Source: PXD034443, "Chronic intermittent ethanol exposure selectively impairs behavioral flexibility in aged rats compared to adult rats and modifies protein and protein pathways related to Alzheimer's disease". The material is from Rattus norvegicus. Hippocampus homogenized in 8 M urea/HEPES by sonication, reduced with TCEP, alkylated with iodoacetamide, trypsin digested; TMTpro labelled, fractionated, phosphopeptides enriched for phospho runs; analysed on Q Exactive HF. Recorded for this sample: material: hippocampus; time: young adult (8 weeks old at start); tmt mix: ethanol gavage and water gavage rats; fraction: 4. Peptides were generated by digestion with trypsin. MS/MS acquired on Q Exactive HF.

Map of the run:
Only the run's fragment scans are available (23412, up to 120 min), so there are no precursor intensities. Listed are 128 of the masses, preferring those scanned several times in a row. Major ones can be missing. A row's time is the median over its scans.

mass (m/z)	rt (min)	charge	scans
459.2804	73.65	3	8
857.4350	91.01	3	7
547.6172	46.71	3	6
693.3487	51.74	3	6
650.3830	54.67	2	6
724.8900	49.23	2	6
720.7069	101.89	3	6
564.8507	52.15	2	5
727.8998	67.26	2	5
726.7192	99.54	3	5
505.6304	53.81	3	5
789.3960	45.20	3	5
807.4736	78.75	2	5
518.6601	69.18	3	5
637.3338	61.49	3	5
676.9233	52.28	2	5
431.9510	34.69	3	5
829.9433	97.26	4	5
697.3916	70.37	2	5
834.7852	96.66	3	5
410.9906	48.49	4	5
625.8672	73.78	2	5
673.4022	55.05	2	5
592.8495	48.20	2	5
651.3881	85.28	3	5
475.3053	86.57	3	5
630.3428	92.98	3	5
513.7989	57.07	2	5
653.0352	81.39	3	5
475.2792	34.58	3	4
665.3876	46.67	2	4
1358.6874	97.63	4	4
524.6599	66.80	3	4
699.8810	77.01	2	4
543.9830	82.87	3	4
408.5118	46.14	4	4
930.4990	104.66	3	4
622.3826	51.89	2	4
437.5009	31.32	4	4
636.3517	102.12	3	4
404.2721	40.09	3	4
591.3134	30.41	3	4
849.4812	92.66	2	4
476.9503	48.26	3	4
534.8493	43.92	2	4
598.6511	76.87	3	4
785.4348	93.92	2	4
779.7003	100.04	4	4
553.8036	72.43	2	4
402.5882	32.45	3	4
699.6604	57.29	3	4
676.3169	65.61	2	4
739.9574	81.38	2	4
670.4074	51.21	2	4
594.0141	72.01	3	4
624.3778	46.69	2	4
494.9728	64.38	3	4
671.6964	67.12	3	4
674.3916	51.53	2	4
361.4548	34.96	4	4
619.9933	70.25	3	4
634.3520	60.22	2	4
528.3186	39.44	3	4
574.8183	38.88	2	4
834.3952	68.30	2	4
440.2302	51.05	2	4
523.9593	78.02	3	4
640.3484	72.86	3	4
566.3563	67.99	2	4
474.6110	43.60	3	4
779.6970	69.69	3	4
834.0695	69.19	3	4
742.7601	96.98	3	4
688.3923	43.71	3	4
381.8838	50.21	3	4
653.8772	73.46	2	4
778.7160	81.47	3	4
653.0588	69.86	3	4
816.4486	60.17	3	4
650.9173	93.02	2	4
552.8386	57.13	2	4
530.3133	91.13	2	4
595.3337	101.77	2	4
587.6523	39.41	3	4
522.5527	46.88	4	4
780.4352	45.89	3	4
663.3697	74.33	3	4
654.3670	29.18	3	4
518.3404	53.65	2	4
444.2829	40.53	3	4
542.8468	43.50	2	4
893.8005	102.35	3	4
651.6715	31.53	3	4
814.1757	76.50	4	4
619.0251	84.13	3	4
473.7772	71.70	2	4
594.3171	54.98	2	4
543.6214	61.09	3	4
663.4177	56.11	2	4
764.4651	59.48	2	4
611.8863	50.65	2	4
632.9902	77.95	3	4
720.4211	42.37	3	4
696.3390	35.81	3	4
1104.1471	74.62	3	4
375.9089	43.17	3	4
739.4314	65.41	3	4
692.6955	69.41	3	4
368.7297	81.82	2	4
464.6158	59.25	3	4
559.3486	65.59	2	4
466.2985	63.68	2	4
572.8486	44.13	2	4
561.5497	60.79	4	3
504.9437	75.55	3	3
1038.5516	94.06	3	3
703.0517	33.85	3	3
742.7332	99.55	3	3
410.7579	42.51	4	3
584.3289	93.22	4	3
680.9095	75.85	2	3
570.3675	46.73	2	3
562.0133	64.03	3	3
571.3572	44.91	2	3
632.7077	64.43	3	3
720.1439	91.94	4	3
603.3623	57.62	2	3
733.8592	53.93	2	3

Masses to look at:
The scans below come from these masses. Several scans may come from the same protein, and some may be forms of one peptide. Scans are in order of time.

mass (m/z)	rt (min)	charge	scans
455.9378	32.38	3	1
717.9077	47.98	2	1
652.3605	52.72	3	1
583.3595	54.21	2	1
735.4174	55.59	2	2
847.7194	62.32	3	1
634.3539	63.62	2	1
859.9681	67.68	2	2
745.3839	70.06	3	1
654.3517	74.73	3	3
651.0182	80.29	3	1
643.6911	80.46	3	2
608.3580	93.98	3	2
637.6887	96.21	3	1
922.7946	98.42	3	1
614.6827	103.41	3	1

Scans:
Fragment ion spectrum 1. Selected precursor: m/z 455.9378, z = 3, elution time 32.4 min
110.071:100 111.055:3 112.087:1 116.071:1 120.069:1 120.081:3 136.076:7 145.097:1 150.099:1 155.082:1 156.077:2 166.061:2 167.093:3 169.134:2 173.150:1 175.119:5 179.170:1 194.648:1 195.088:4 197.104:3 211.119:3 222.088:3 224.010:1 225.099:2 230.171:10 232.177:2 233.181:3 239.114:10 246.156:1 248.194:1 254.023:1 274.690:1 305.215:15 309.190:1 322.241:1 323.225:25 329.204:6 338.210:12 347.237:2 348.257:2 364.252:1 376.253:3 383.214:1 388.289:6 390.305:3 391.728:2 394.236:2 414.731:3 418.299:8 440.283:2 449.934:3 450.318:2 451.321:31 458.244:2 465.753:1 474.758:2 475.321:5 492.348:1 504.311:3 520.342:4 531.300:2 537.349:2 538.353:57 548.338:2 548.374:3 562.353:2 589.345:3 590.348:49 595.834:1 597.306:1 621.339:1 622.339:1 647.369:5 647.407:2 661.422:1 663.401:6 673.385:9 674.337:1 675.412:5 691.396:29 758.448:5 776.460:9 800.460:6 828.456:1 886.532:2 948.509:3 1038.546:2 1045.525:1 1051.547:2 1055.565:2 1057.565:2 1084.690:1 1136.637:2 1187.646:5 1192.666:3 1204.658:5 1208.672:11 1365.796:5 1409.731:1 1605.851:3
Peaks accounted for:
110.071  Imm-H
197.104  internal HS-CO
211.119  internal TH-CO
225.099  internal HS
239.114  internal TH
305.215  intact tag
329.204  y3-H2O++
338.210  y3++
390.305  a1+
414.731  b5++
418.299  b1+
449.934  precursor-H2O+++
451.321  y1+
458.244  b6++
465.753  y6-H2O++
474.758  y6++
475.321  b2+
520.342  y2-H2O+
538.353  y2+
562.353  a3+
590.348  b3+
663.401  a4+
673.385  b4-H2O+
675.412  y3+
691.396  b4+
758.448  y4-H2O+
776.460  y4+
800.460  a5+
828.456  b5+
948.509  y6+
1365.796  precursor+
Top candidate: (tmtpro)-IGDTHSK(tmtpro) (80%) / (tmtpro)-LGDTHSK(tmtpro) (15%)
Protein: Extracellular superoxide dismutase [Cu-Zn] (Sod3, Q08420)

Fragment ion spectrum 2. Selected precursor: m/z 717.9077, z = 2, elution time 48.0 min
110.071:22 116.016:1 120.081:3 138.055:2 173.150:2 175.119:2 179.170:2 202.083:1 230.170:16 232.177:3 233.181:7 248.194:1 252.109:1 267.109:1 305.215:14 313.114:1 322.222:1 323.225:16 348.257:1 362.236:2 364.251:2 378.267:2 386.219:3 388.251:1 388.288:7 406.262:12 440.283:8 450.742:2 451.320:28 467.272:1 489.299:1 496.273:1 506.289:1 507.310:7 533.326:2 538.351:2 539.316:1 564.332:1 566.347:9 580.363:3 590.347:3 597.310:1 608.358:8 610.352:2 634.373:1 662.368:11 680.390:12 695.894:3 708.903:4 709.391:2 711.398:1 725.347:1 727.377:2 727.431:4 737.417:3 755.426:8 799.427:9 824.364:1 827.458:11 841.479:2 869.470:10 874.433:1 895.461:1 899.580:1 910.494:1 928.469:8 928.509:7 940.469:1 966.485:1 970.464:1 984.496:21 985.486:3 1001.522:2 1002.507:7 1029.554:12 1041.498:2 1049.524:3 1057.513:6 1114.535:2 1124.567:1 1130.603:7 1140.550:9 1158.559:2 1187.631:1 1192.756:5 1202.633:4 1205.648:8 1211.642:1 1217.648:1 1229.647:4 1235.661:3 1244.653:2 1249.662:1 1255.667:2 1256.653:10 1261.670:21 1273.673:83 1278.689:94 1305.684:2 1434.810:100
Peaks accounted for:
120.081  Imm-F
305.215  intact tag
378.267  a1+
406.262  b1+
451.320  y1+
489.299  b2-H2O+
507.310  b2+
566.347  y2+
580.363  a3+
590.347  b3-H2O+
608.358  b3+
680.390  y3+
708.903  precursor-H2O++
709.391  precursor-NH3++
727.431  a4+
737.417  b4-H2O+
755.426  b4+
827.458  y4+
841.479  a5+
869.470  b5+
910.494  y5-H2O+
928.509  y5+
966.485  b6-H2O+
984.496  b6+
1029.554  y6+
1434.810  precursor+
Top candidate: (tmtpro)-TTTFNDK(tmtpro) (99%)
Protein: E3 ubiquitin-protein ligase TTC3 (Ttc3, D3ZSP7)

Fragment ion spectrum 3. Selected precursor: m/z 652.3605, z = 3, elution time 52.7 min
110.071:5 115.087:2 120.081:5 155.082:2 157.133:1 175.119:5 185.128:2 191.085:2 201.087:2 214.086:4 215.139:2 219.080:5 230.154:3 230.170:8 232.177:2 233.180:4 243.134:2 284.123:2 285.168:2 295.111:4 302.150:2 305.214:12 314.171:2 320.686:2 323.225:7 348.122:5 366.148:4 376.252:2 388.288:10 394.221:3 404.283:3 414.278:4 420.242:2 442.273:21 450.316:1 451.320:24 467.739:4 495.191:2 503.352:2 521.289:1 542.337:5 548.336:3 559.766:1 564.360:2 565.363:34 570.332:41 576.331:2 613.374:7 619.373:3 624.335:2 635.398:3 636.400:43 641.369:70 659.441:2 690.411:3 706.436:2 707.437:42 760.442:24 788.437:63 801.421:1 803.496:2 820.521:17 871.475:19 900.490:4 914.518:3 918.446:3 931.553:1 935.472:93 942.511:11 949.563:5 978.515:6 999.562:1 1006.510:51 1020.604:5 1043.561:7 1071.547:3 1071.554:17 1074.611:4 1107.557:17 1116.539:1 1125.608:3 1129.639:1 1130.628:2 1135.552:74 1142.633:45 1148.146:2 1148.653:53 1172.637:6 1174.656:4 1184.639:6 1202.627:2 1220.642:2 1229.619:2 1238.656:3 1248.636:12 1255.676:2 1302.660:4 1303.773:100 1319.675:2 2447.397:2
Peaks accounted for:
110.071  Imm-H
120.081  Imm-F
157.133  internal LA-CO
185.128  internal LA
191.085  internal M(ox)A-CO
201.087  internal AE
215.139  internal EL-CO
219.080  internal M(ox)A
243.134  internal EL
295.111  internal FM(ox)
305.214  intact tag
314.171  internal AEL
348.122  internal M(ox)AE
366.148  internal AFM(ox)
414.278  a1+
442.273  b1+
451.320  y1+
495.191  internal FM(ox)AE
542.337  a2+
548.336  y2-NH3+
559.766  b7-NH3++
565.363  y2+
570.332  b2+
613.374  a3+
619.373  y3-NH3+
636.400  y3+
641.369  b3+
690.411  y4-NH3+
707.437  y4+
760.442  a4+
788.437  b4+
803.496  y5-NH3+
820.521  y5+
871.475  b5-CH4SO+
918.446  b5-NH3+
931.553  y6-H2O+
935.472  b5+
942.511  b6-CH4SO+
949.563  y6+
978.515  a6+
1006.510  b6+
1020.604  y7+
1071.554  b7-CH4SO+
1107.557  a7+
1135.552  b7+
1184.639  b8-CH4SO+
1220.642  a8+
1248.636  b8+
1255.676  b9-CH4SO+
1319.675  b9+
Top candidate: (tmtpro)-HQAFM(ox)AELAANK(tmtpro) (99%)
Protein: Spectrin beta chain, non-erythrocytic 2 (Sptbn2, Q9QWN8)

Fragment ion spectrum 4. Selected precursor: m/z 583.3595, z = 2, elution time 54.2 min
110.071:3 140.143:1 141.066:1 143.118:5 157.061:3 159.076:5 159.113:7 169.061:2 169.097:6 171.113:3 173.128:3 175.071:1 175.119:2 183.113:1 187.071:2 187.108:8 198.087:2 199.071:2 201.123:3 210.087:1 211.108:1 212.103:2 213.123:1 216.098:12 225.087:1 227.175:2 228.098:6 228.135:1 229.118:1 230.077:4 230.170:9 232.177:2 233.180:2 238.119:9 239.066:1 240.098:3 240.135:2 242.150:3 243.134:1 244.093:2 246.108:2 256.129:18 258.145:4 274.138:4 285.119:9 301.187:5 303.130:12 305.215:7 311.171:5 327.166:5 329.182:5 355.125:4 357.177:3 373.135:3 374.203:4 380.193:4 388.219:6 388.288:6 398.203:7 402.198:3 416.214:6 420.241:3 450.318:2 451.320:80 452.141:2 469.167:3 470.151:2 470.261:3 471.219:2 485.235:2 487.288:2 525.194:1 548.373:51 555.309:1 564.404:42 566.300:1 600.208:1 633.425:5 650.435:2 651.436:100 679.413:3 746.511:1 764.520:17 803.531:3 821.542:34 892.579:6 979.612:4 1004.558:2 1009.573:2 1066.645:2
Peaks accounted for:
141.066  internal SA-H2O
143.118  internal GL-CO
157.061  internal SS-H2O
159.076  internal SA
159.113  a2+
169.097  b2-H2O+
171.113  internal GL
173.128  internal LS-CO
175.071  internal SS
183.113  internal LS-H2O
187.108  b2+
198.087  internal SAG-H2O
201.123  internal LS
216.098  internal SAG
228.098  internal SSA-H2O
240.135  internal GLS-H2O
242.150  internal AGL
246.108  internal SSA
256.129  b3-H2O+
258.145  internal GLS
274.138  b3+
303.130  internal SSAG
305.215  intact tag
327.166  b4-H2O+
329.182  internal SAGL
374.203  a5+
402.198  b5+
451.320  y1+
564.404  y2+
633.425  y3-H2O+
651.436  y3+
746.511  y4-H2O+
764.520  y4+
803.531  y5-H2O+
821.542  y5+
892.579  y6+
979.612  y7+
1066.645  y8+
Top candidate: VSSAGLSLK(tmtpro) (99%)
Protein: Alpha-internexin (Ina, P23565)

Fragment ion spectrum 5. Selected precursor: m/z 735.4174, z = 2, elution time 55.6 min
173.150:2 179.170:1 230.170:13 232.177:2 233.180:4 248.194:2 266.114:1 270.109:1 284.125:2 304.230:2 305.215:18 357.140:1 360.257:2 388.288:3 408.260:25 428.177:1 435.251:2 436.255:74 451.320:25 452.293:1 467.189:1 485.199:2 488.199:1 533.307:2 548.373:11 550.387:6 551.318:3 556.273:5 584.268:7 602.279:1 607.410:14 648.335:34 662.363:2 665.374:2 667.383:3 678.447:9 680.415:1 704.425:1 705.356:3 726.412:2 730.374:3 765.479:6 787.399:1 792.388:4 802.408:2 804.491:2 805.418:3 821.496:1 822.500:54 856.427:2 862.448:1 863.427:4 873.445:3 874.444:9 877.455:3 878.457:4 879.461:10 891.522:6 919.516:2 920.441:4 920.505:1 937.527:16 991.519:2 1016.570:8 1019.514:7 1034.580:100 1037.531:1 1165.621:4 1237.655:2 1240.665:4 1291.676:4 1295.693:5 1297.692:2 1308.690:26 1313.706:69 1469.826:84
Peaks accounted for:
270.109  internal PN(deam)G
305.215  intact tag
357.140  internal PN(deam)GS
408.260  a1+
428.177  internal PN(deam)GSA
436.255  b1+
451.320  y1+
485.199  internal PN(deam)GSAG
533.307  b2+
550.387  y2+
607.410  y3+
648.335  b3+
678.447  y4+
705.356  b4+
726.412  precursor-H2O++
765.479  y5+
792.388  b5+
804.491  y6-H2O+
822.500  y6+
863.427  b6+
919.516  y7-H2O+
920.441  b7+
920.505  y7-NH3+
937.527  y7+
991.519  a8+
1016.570  y8-H2O+
1019.514  b8+
1034.580  y8+
1469.826  precursor+
Top candidate: (tmtpro)-MPN(deam)GSAGVK(tmtpro) (99%)
Protein: Heat shock 70 kDa protein 4L (Hspa4l, F7F2F3)

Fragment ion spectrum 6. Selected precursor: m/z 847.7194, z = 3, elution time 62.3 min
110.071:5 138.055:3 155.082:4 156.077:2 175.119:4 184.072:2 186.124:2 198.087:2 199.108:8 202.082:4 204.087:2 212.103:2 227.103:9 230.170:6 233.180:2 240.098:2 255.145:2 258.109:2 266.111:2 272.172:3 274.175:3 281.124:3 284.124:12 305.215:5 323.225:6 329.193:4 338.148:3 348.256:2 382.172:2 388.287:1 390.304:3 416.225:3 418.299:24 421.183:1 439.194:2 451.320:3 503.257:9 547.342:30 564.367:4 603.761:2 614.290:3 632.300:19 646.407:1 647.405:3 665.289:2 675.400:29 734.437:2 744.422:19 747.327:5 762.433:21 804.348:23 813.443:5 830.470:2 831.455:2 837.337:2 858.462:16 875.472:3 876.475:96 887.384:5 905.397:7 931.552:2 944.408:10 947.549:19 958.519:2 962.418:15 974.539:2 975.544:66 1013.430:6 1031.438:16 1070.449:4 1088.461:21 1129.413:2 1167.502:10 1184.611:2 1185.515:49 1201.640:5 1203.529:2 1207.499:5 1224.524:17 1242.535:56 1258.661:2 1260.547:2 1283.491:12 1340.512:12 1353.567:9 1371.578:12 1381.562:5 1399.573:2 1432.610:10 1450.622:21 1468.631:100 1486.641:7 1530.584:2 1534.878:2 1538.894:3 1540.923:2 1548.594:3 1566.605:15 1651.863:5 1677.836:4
Peaks accounted for:
155.082  internal GP
175.119  y1+
184.072  internal SN-H2O
199.108  internal PE-CO
202.082  internal SN
212.103  internal GPG
227.103  internal PE
240.098  internal EQ-H2O
255.145  y2-NH3+
258.109  internal EQ
272.172  y2+
284.124  internal PEG
305.215  intact tag
329.193  y3+
390.304  a1+
416.225  y4+
418.299  b1+
503.257  y5+
547.342  b2+
614.290  y6-H2O+
632.300  y6+
647.405  a3+
675.400  b3+
734.437  a4+
744.422  b4-H2O+
747.327  y7+
762.433  b4+
804.348  y8+
858.462  b5-H2O+
876.475  b5+
887.384  y9-H2O+
905.397  y9+
944.408  y10-H2O+
947.549  a6+
958.519  b6-NH3+
962.418  y10+
975.544  b6+
1031.438  y11-H3PO4+
1088.461  y12-H3PO4+
1129.413  y11+
1184.611  b8-NH3+
1185.515  y13-H3PO4+
1201.640  b8+
1242.535  y14-H3PO4+
1258.661  b9+
1283.491  y13+
1340.512  y14+
1371.578  y15-H3PO4+
1468.631  y16-H3PO4+
1548.594  y16-H2O+
1566.605  y16+
Top candidate: (tmtpro)-LEQSNVPEGPGS(ph)GTGDESSGPR (98%)
Protein: Spectrin beta chain, non-erythrocytic 2 (Sptbn2, Q9QWN8)

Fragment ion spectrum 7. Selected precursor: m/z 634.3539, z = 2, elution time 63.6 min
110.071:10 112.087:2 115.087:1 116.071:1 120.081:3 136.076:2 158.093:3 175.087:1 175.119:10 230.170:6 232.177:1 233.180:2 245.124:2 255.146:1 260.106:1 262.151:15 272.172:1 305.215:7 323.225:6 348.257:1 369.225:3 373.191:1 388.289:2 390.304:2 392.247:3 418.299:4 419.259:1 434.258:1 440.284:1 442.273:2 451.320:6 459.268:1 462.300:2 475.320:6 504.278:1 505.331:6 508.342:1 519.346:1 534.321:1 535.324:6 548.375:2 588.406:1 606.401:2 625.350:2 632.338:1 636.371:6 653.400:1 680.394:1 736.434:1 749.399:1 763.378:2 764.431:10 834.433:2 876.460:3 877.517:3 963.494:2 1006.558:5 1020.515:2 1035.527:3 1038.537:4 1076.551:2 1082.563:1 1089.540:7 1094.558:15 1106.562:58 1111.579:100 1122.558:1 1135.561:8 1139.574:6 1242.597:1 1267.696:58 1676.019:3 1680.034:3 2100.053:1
Peaks accounted for:
112.087  Imm-R-NH3
158.093  y1-NH3+
175.119  y1+
245.124  y2-NH3+
262.151  y2+
305.215  intact tag
373.191  y6-H2O++
392.247  b1+
504.278  y4+
505.331  b2+
625.350  precursor-H2O++
632.338  y5+
636.371  b3+
736.434  a4+
763.378  y6+
764.431  b4+
876.460  y7+
877.517  b5+
1006.558  b6+
1267.696  precursor+
Top candidate: (tmtpro)-SLMQLESR (99%)
Protein: Exonuclease 3'-5' domain-containing protein 2 (Exd2, B2GUW4)

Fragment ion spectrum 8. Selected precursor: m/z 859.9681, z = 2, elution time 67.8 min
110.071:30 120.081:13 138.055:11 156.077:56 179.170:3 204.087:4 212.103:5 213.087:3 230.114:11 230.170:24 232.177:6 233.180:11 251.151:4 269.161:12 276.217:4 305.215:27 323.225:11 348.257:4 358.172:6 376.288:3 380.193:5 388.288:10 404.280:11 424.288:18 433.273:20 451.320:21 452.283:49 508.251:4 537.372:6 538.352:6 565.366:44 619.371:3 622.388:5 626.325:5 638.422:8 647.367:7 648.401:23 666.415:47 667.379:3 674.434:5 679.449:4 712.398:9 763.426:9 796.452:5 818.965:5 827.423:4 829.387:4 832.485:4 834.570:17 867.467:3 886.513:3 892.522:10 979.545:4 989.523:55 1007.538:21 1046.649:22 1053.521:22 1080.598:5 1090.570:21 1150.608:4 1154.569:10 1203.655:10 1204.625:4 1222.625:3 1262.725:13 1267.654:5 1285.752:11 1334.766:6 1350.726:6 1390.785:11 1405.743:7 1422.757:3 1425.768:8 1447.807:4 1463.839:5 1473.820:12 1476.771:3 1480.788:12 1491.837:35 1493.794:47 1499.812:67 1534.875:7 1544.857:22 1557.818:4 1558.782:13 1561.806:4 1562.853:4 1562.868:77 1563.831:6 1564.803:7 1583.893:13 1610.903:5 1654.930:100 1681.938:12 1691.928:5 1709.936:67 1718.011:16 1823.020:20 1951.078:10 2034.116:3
Peaks accounted for:
120.081  Imm-F
305.215  intact tag
424.288  a1+
451.320  y1+
452.283  b1+
537.372  a2+
565.366  b2+
638.422  a3+
648.401  b3-H2O+
666.415  b3+
712.398  y3+
763.426  y4-CH4SO+
827.423  y4+
979.545  a6+
989.523  b6-H2O+
1007.538  b6+
1053.521  y6+
1090.570  y7-CH4SO+
1154.569  b7+
1203.655  y8-CH4SO+
1204.625  b8-CH4SO+
1267.654  y8+
Top candidate: (tmtpro)-FITPEDM(ox)NK(tmtpro) (99%)
Protein: Heat shock 70 kDa protein 4L (Hspa4l, F7F2F3)

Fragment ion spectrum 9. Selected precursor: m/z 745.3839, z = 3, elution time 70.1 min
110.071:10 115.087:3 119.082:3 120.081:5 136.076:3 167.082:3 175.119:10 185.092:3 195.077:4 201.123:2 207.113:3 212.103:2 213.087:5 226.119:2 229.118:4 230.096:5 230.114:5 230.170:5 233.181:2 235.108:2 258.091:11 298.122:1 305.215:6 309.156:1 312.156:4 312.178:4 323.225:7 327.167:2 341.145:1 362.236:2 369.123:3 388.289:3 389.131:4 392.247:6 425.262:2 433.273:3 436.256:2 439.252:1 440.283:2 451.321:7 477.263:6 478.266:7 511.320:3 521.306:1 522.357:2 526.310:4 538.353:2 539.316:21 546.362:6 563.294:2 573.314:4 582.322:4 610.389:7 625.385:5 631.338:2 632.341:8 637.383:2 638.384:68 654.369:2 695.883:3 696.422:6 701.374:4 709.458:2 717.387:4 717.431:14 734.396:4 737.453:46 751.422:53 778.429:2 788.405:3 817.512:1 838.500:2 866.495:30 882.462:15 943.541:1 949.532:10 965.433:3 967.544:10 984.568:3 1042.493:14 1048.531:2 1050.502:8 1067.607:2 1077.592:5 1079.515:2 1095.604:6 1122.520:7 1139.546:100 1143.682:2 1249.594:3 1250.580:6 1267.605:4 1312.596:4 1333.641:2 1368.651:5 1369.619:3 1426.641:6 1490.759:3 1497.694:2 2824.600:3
Peaks accounted for:
110.071  Imm-H
120.081  Imm-F
175.119  y1+
201.123  internal VE-CO
212.103  internal TQ-H2O
226.119  internal QP
229.118  internal VE
230.096  internal PC(cam)-CO
230.114  internal TQ
258.091  internal PC(cam)
305.215  intact tag
309.156  internal TQP-H2O
312.178  y2+
327.167  internal TQP
389.131  internal PC(cam)M
392.247  b1+
425.262  y3+
511.320  a2+
521.306  b2-H2O+
526.310  y4+
539.316  b2+
610.389  a3+
638.384  b3+
654.369  y5+
709.458  a4+
734.396  y6-NH3+
737.453  b4+
751.422  y6+
838.500  a5+
866.495  b5+
882.462  y7+
949.532  b6-H2O+
967.544  b6+
1042.493  y8+
1067.607  a7+
1077.592  b7-H2O+
1095.604  b7+
1122.520  y9-NH3+
1139.546  y9+
1249.594  y10-H2O+
1250.580  y10-NH3+
1267.605  y10+
1368.651  y11+
1497.694  y12+
Top candidate: (tmtpro)-SFVVETQPC(cam)MPQTLHR (99%)
Protein: Signal transducer and activator of transcription (Stat2, Q5XI26)

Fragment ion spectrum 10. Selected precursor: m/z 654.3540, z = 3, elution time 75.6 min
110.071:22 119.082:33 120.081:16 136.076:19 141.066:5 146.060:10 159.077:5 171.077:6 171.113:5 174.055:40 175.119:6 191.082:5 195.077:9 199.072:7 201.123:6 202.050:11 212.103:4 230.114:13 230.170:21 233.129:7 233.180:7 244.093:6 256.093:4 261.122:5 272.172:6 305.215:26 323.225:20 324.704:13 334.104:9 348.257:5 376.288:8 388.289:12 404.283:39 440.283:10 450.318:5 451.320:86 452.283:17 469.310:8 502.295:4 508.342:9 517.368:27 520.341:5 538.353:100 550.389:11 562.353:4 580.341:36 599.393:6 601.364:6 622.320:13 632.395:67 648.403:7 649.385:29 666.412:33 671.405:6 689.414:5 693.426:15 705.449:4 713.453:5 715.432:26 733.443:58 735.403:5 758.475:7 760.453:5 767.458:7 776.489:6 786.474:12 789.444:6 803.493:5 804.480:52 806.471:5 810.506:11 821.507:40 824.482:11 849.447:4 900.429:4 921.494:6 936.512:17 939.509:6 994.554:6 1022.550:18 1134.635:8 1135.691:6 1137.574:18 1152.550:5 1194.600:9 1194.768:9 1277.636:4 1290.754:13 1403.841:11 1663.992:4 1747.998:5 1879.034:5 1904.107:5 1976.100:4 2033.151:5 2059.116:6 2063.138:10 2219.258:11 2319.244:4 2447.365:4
Peaks accounted for:
141.066  internal GT-H2O
159.077  internal GT
212.103  internal TQ-H2O
230.114  internal TQ
305.215  intact tag
324.704  y3-H2O++
334.104  internal W(diox)D
376.288  a1+
404.283  b1+
451.320  y1+
517.368  b2+
520.341  y2-H2O+
538.353  y2+
632.395  b3+
648.403  y3-H2O+
649.385  y3-NH3+
666.412  y3+
705.449  a4+
715.432  b4-H2O+
733.443  b4+
767.458  y4+
776.489  a5+
786.474  b5-H2O+
804.480  b5+
806.471  y5-H2O+
824.482  y5+
921.494  y6-H2O+
939.509  y6+
994.554  a6+
1022.550  b6+
1137.574  b7+
1194.600  b8+
1277.636  b9-H2O+
Top candidate: (tmtpro)-VLDTAW(diox)DGTQSK(tmtpro) (90%)
Protein: Spectrin beta chain, non-erythrocytic 2 (Sptbn2, Q9QWN8)

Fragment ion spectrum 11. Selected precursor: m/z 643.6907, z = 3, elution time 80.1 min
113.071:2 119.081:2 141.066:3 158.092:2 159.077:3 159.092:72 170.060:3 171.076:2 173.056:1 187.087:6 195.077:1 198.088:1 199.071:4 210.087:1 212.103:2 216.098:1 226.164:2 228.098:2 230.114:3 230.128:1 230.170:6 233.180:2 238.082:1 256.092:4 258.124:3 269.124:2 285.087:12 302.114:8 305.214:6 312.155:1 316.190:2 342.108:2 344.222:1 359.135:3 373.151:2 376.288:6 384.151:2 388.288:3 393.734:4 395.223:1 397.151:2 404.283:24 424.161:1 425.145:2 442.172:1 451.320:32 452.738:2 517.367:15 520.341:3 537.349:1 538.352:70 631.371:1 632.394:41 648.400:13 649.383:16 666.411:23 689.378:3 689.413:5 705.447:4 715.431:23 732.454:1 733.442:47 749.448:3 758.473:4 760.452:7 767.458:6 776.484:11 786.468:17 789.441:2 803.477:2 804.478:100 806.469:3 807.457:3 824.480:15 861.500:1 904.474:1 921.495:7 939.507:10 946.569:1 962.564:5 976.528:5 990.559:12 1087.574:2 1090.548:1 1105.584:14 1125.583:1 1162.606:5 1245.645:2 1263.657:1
Against scan 10, the neutral mass is about 31.99 Da lighter. Shared peaks include that scan's b4+, b5+, y1+, y2+, y3+, y4+, y5+ and y6+. Moved by the same mass: scan 10's b6+ to 990.559, b7+ to 1105.584, b8+ to 1162.606.
Peaks accounted for:
141.066  internal GT-H2O
159.077  internal GT
159.092  Imm-W
173.056  internal DG
198.088  internal QS-H2O
212.103  internal TQ-H2O
216.098  internal QS
226.164  y1++
230.114  internal TQ
230.128  internal AW-CO
258.124  internal AW
302.114  internal WD
305.214  intact tag
359.135  internal WDG
373.151  internal AWD
376.288  a1+
404.283  b1+
451.320  y1+
517.367  b2+
520.341  y2-H2O+
538.352  y2+
632.394  b3+
648.400  y3-H2O+
649.383  y3-NH3+
666.411  y3+
705.447  a4+
715.431  b4-H2O+
733.442  b4+
749.448  y4-H2O+
767.458  y4+
776.484  a5+
786.468  b5-H2O+
804.478  b5+
806.469  y5-H2O+
807.457  y5-NH3+
824.480  y5+
921.495  y6-H2O+
939.507  y6+
962.564  a6+
990.559  b6+
1087.574  b7-H2O+
1105.584  b7+
1125.583  y7+
1162.606  b8+
1245.645  b9-H2O+
1263.657  b9+
Top candidate: (tmtpro)-VLDTAWDGTQSK(tmtpro) (99%)
Protein: Spectrin beta chain, non-erythrocytic 2 (Sptbn2, Q9QWN8)

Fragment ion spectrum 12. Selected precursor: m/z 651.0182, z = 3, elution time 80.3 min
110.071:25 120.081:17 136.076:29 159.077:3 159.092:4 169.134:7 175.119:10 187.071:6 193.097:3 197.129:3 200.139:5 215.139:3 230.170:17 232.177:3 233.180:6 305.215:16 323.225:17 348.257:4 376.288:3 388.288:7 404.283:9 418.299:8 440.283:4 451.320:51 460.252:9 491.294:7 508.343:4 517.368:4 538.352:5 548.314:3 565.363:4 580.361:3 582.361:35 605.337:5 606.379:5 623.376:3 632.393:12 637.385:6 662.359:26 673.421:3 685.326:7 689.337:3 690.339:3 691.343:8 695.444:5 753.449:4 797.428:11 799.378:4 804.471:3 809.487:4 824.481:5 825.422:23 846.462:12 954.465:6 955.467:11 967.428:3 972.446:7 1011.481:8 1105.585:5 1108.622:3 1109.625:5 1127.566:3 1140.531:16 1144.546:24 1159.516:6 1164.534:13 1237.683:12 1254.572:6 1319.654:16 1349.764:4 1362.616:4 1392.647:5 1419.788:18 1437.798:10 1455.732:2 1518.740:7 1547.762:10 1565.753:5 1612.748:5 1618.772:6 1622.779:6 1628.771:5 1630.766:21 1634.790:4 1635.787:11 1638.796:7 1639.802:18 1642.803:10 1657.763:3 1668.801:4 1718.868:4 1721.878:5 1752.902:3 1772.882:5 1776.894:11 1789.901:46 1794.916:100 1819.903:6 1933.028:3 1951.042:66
Peaks accounted for:
159.092  Imm-W
305.215  intact tag
376.288  a1+
404.283  b1+
451.320  y1+
517.368  b2+
538.352  y2+
632.393  b3+
804.471  b5+
824.481  y5+
1127.566  b7+
1319.654  y9+
1547.762  y11+
1951.042  precursor+
Top candidate: (tmtpro)-VLDTAWDGTQSK(tmtpro) plus a sodium ion in place of a proton (+21.982 Da), site not determined (40%) / another sequence or form (60%)
Protein: Spectrin beta chain, non-erythrocytic 2 (Sptbn2, Q9QWN8), if the peptide is right

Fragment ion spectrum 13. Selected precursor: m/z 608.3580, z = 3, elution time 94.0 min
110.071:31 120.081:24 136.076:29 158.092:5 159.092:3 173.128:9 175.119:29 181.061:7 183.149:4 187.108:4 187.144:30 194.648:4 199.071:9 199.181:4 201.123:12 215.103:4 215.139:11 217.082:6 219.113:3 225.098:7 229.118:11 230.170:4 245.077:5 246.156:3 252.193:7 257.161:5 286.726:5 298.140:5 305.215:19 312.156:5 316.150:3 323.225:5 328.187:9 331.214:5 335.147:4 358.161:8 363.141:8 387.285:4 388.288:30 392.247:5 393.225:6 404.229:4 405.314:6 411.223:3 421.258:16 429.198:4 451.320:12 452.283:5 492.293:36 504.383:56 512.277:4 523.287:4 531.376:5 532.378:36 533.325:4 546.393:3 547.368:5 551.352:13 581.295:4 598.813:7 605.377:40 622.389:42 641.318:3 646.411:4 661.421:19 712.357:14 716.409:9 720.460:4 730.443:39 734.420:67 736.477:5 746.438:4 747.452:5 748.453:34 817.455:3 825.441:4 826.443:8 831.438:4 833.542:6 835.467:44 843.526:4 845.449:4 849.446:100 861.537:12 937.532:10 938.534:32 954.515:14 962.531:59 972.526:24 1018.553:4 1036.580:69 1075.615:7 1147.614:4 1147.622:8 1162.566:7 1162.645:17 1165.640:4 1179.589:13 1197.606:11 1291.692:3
Peaks accounted for:
120.081  Imm-F
158.092  y1-NH3+
173.128  internal SL-CO
175.119  y1+
199.071  internal ES-H2O
201.123  internal SL
217.082  internal ES
219.113  internal AF
229.118  internal VE
245.077  internal DE
257.161  y2-NH3+
298.140  internal VES-H2O
305.215  intact tag
316.150  internal VES
331.214  b3++
358.161  internal LDE
404.229  y3-NH3+
405.314  a1+
421.258  y3+
429.198  internal DELA
492.293  y4+
504.383  a2+
532.378  b2+
605.377  y5+
661.421  b3+
716.409  y6-H2O+
720.460  a4+
730.443  b4-H2O+
734.420  y6+
748.453  b4+
831.438  y7-H2O+
833.542  a5+
843.526  b5-H2O+
849.446  y7+
861.537  b5+
962.531  y8+
1075.615  y9+
1162.645  y10+
1291.692  y11+
Top candidate: K(tmtpro)VESLLDELAFVR (98%)
Protein: Alpha-internexin (Ina, P23565)

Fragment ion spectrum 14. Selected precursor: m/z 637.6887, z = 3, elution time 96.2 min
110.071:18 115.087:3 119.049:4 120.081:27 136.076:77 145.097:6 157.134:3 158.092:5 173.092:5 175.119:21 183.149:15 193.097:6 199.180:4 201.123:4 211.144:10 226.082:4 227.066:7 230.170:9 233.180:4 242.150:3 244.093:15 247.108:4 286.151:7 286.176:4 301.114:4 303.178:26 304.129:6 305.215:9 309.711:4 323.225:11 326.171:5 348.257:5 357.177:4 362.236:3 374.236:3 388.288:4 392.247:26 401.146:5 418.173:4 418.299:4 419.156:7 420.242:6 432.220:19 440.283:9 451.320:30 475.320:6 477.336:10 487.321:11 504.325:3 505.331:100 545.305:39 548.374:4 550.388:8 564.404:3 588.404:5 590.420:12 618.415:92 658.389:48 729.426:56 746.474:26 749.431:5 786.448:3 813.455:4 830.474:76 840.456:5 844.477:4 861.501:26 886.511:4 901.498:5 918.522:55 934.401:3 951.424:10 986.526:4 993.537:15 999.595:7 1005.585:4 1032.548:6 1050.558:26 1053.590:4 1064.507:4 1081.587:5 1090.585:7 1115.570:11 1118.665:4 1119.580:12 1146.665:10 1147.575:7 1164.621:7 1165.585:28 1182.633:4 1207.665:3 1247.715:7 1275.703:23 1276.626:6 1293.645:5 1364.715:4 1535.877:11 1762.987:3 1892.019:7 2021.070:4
Peaks accounted for:
136.076  Imm-Y
145.097  internal TA-CO
158.092  y1-NH3+
173.092  internal TA
175.119  y1+
242.150  internal IQ
244.093  internal QD
286.151  y2-NH3+
286.176  internal TAL
301.114  internal QDG
303.178  y2+
305.215  intact tag
357.177  internal IQD
392.247  b1+
432.220  y3+
477.336  a2+
487.321  b2-H2O+
505.331  b2+
545.305  y4+
590.420  a3+
618.415  b3+
658.389  y5+
729.426  y6+
746.474  b4+
830.474  y7+
844.477  b5-NH3+
861.501  b5+
901.498  b6-NH3+
918.522  b6+
993.537  y8+
1032.548  y9-H2O+
1050.558  y9+
1053.590  a7+
1081.587  b7+
1147.575  y10-H2O+
1164.621  b8-H2O+
1165.585  y10+
1182.633  b8+
1276.626  y11-NH3+
1293.645  y11+
Top candidate: (tmtpro)-SLIQDGYTALLEQR (99%)
Protein: E3 ubiquitin-protein ligase TTC3 (Ttc3, D3ZSP7)

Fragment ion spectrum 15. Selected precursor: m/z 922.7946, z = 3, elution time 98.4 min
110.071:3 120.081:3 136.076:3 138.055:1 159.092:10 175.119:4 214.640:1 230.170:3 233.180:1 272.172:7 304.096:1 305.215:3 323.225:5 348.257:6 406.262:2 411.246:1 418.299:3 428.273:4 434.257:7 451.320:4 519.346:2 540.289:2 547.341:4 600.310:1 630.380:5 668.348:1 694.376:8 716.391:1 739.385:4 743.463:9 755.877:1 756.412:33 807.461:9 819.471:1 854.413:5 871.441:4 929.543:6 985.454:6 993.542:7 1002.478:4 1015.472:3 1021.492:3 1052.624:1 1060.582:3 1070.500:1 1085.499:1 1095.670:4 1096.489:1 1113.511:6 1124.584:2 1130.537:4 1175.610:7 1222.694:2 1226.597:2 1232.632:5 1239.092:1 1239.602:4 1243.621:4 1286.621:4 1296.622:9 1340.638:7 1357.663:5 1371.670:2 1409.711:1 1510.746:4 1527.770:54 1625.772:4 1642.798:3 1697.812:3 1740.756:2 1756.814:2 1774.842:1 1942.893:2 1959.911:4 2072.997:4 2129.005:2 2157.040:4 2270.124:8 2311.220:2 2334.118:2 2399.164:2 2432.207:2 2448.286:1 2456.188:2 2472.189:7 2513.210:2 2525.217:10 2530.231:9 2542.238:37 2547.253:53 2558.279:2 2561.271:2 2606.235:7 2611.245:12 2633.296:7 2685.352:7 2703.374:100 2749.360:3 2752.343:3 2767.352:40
Peaks accounted for:
159.092  Imm-W
175.119  y1+
214.640  y3++
272.172  y2+
304.096  internal MDG
305.215  intact tag
406.262  a1+
411.246  y3-NH3+
428.273  y3+
434.257  b1+
519.346  a2+
540.289  y4-NH3+
547.341  b2+
630.380  b3-CH4SO+
668.348  y5-NH3+
694.376  b3+
739.385  y6-NH3+
743.463  b4-CH4SO+
755.877  y13-NH3++
756.412  y6+
807.461  b4+
854.413  y7-NH3+
871.441  y7+
929.543  b5-CH4SO+
985.454  y8-NH3+
993.542  b5+
1002.478  y8+
1060.582  b6-CH4SO+
1113.511  y9-NH3+
1124.584  b6+
1130.537  y9+
1175.610  b7-CH4SO+
1226.597  y10-NH3+
1232.632  b8-CH4SO+
1239.092  b18-H2O++
1239.602  b7+
1243.621  y10+
1296.622  b8+
1340.638  y11-NH3+
1357.663  y11+
1409.711  b9+
1510.746  y13-NH3+
1527.770  y13+
1625.772  y14-NH3+
1642.798  y14+
1756.814  y15-NH3+
1942.893  y16-NH3+
1959.911  y16+
2072.997  y17+
Top candidate: (tmtpro)-ELM(ox)LWMDGINLQMDAQERPR (99%)
Protein: Spectrin beta chain, non-erythrocytic 2 (Sptbn2, Q9QWN8)

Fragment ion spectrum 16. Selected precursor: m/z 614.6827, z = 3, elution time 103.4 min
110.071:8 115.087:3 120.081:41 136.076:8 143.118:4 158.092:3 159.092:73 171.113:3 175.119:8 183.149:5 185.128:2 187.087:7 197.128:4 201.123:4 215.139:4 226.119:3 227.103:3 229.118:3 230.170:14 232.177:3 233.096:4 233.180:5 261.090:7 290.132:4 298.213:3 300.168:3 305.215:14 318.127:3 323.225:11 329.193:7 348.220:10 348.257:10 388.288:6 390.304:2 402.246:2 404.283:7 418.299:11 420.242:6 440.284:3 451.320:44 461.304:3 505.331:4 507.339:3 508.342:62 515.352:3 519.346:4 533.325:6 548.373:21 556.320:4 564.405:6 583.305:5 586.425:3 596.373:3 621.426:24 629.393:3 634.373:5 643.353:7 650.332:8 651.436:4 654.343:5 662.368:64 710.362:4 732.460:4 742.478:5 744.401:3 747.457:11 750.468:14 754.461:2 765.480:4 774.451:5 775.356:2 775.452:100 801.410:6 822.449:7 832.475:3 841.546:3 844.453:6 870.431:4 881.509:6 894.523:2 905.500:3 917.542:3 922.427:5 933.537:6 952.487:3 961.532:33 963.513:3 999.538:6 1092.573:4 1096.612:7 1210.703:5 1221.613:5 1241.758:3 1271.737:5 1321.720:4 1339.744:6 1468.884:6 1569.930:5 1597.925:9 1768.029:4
Peaks accounted for:
143.118  internal LG-CO
159.092  Imm-W
171.113  internal LG
233.096  internal ME-CO
261.090  internal ME
290.132  internal WM-CO
300.168  internal IW
305.215  intact tag
318.127  internal WM
420.242  b1+
451.320  y1+
505.331  a2+
508.342  y2+
533.325  b2+
621.426  y3+
634.373  a3+
662.368  b3+
732.460  y4-H2O+
747.457  a4+
750.468  y4+
775.452  b4+
881.509  y5+
933.537  a5+
961.532  b5+
1092.573  b6+
1221.613  b7+
Top candidate: (tmtpro)-DLEIWMELGK(tmtpro) (99%)
Protein: Extracellular superoxide dismutase [Cu-Zn] (Sod3, Q08420)

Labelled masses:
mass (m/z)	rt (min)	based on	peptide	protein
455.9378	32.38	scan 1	(tmtpro)-IGDTHSK(tmtpro) (I or L uncertain)	Sod3
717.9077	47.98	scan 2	(tmtpro)-TTTFNDK(tmtpro)	Ttc3
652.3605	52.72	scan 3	(tmtpro)-HQAFM(ox)AELAANK(tmtpro)	Sptbn2
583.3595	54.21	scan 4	VSSAGLSLK(tmtpro)	Ina
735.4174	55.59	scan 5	(tmtpro)-MPN(deam)GSAGVK(tmtpro)	Hspa4l
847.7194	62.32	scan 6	(tmtpro)-LEQSNVPEGPGS(ph)GTGDESSGPR	Sptbn2
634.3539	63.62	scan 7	(tmtpro)-SLMQLESR	Exd2
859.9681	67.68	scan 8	(tmtpro)-FITPEDM(ox)NK(tmtpro)	Hspa4l
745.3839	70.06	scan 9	(tmtpro)-SFVVETQPC(cam)MPQTLHR	Stat2
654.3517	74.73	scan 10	(tmtpro)-VLDTAW(diox)DGTQSK(tmtpro)	Sptbn2
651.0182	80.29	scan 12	(tmtpro)-VLDTAWDGTQSK(tmtpro) + a sodium ion in place of a proton (+21.982 Da) (site open) (only a guess)	Sptbn2, if the peptide is right
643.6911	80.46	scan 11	(tmtpro)-VLDTAWDGTQSK(tmtpro)	Sptbn2
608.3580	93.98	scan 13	K(tmtpro)VESLLDELAFVR	Ina
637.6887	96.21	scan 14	(tmtpro)-SLIQDGYTALLEQR	Ttc3
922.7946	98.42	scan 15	(tmtpro)-ELM(ox)LWMDGINLQMDAQERPR	Sptbn2
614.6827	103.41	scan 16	(tmtpro)-DLEIWMELGK(tmtpro)	Sod3

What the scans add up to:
- Scans 1 and 16: 2 peptides of Extracellular superoxide dismutase [Cu-Zn] (Sod3, Q08420). These scans cover residues 41-57 of its 244 residues.
- Scans 2 and 14: 2 peptides of E3 ubiquitin-protein ligase TTC3 (Ttc3, D3ZSP7). These scans cover residues 512-525 and 717-723 of its 2000 residues.
- Scans 3, 6, 10, 11 and 15: 4 peptides of Spectrin beta chain, non-erythrocytic 2 (Sptbn2, Q9QWN8). These scans cover residues 1319-1330, 1918-1937, 2118-2129 and 2158-2179 of its 2388 residues. Scan 12 may belong here too.
- Scans 4 and 13: 2 peptides of Alpha-internexin (Ina, P23565). These scans cover residues 216-228 and 439-447 of its 505 residues.
- Scans 5 and 8: 2 peptides of Heat shock 70 kDa protein 4L (Hspa4l, F7F2F3). These scans cover residues 273-281 and 821-829 of its 1017 residues.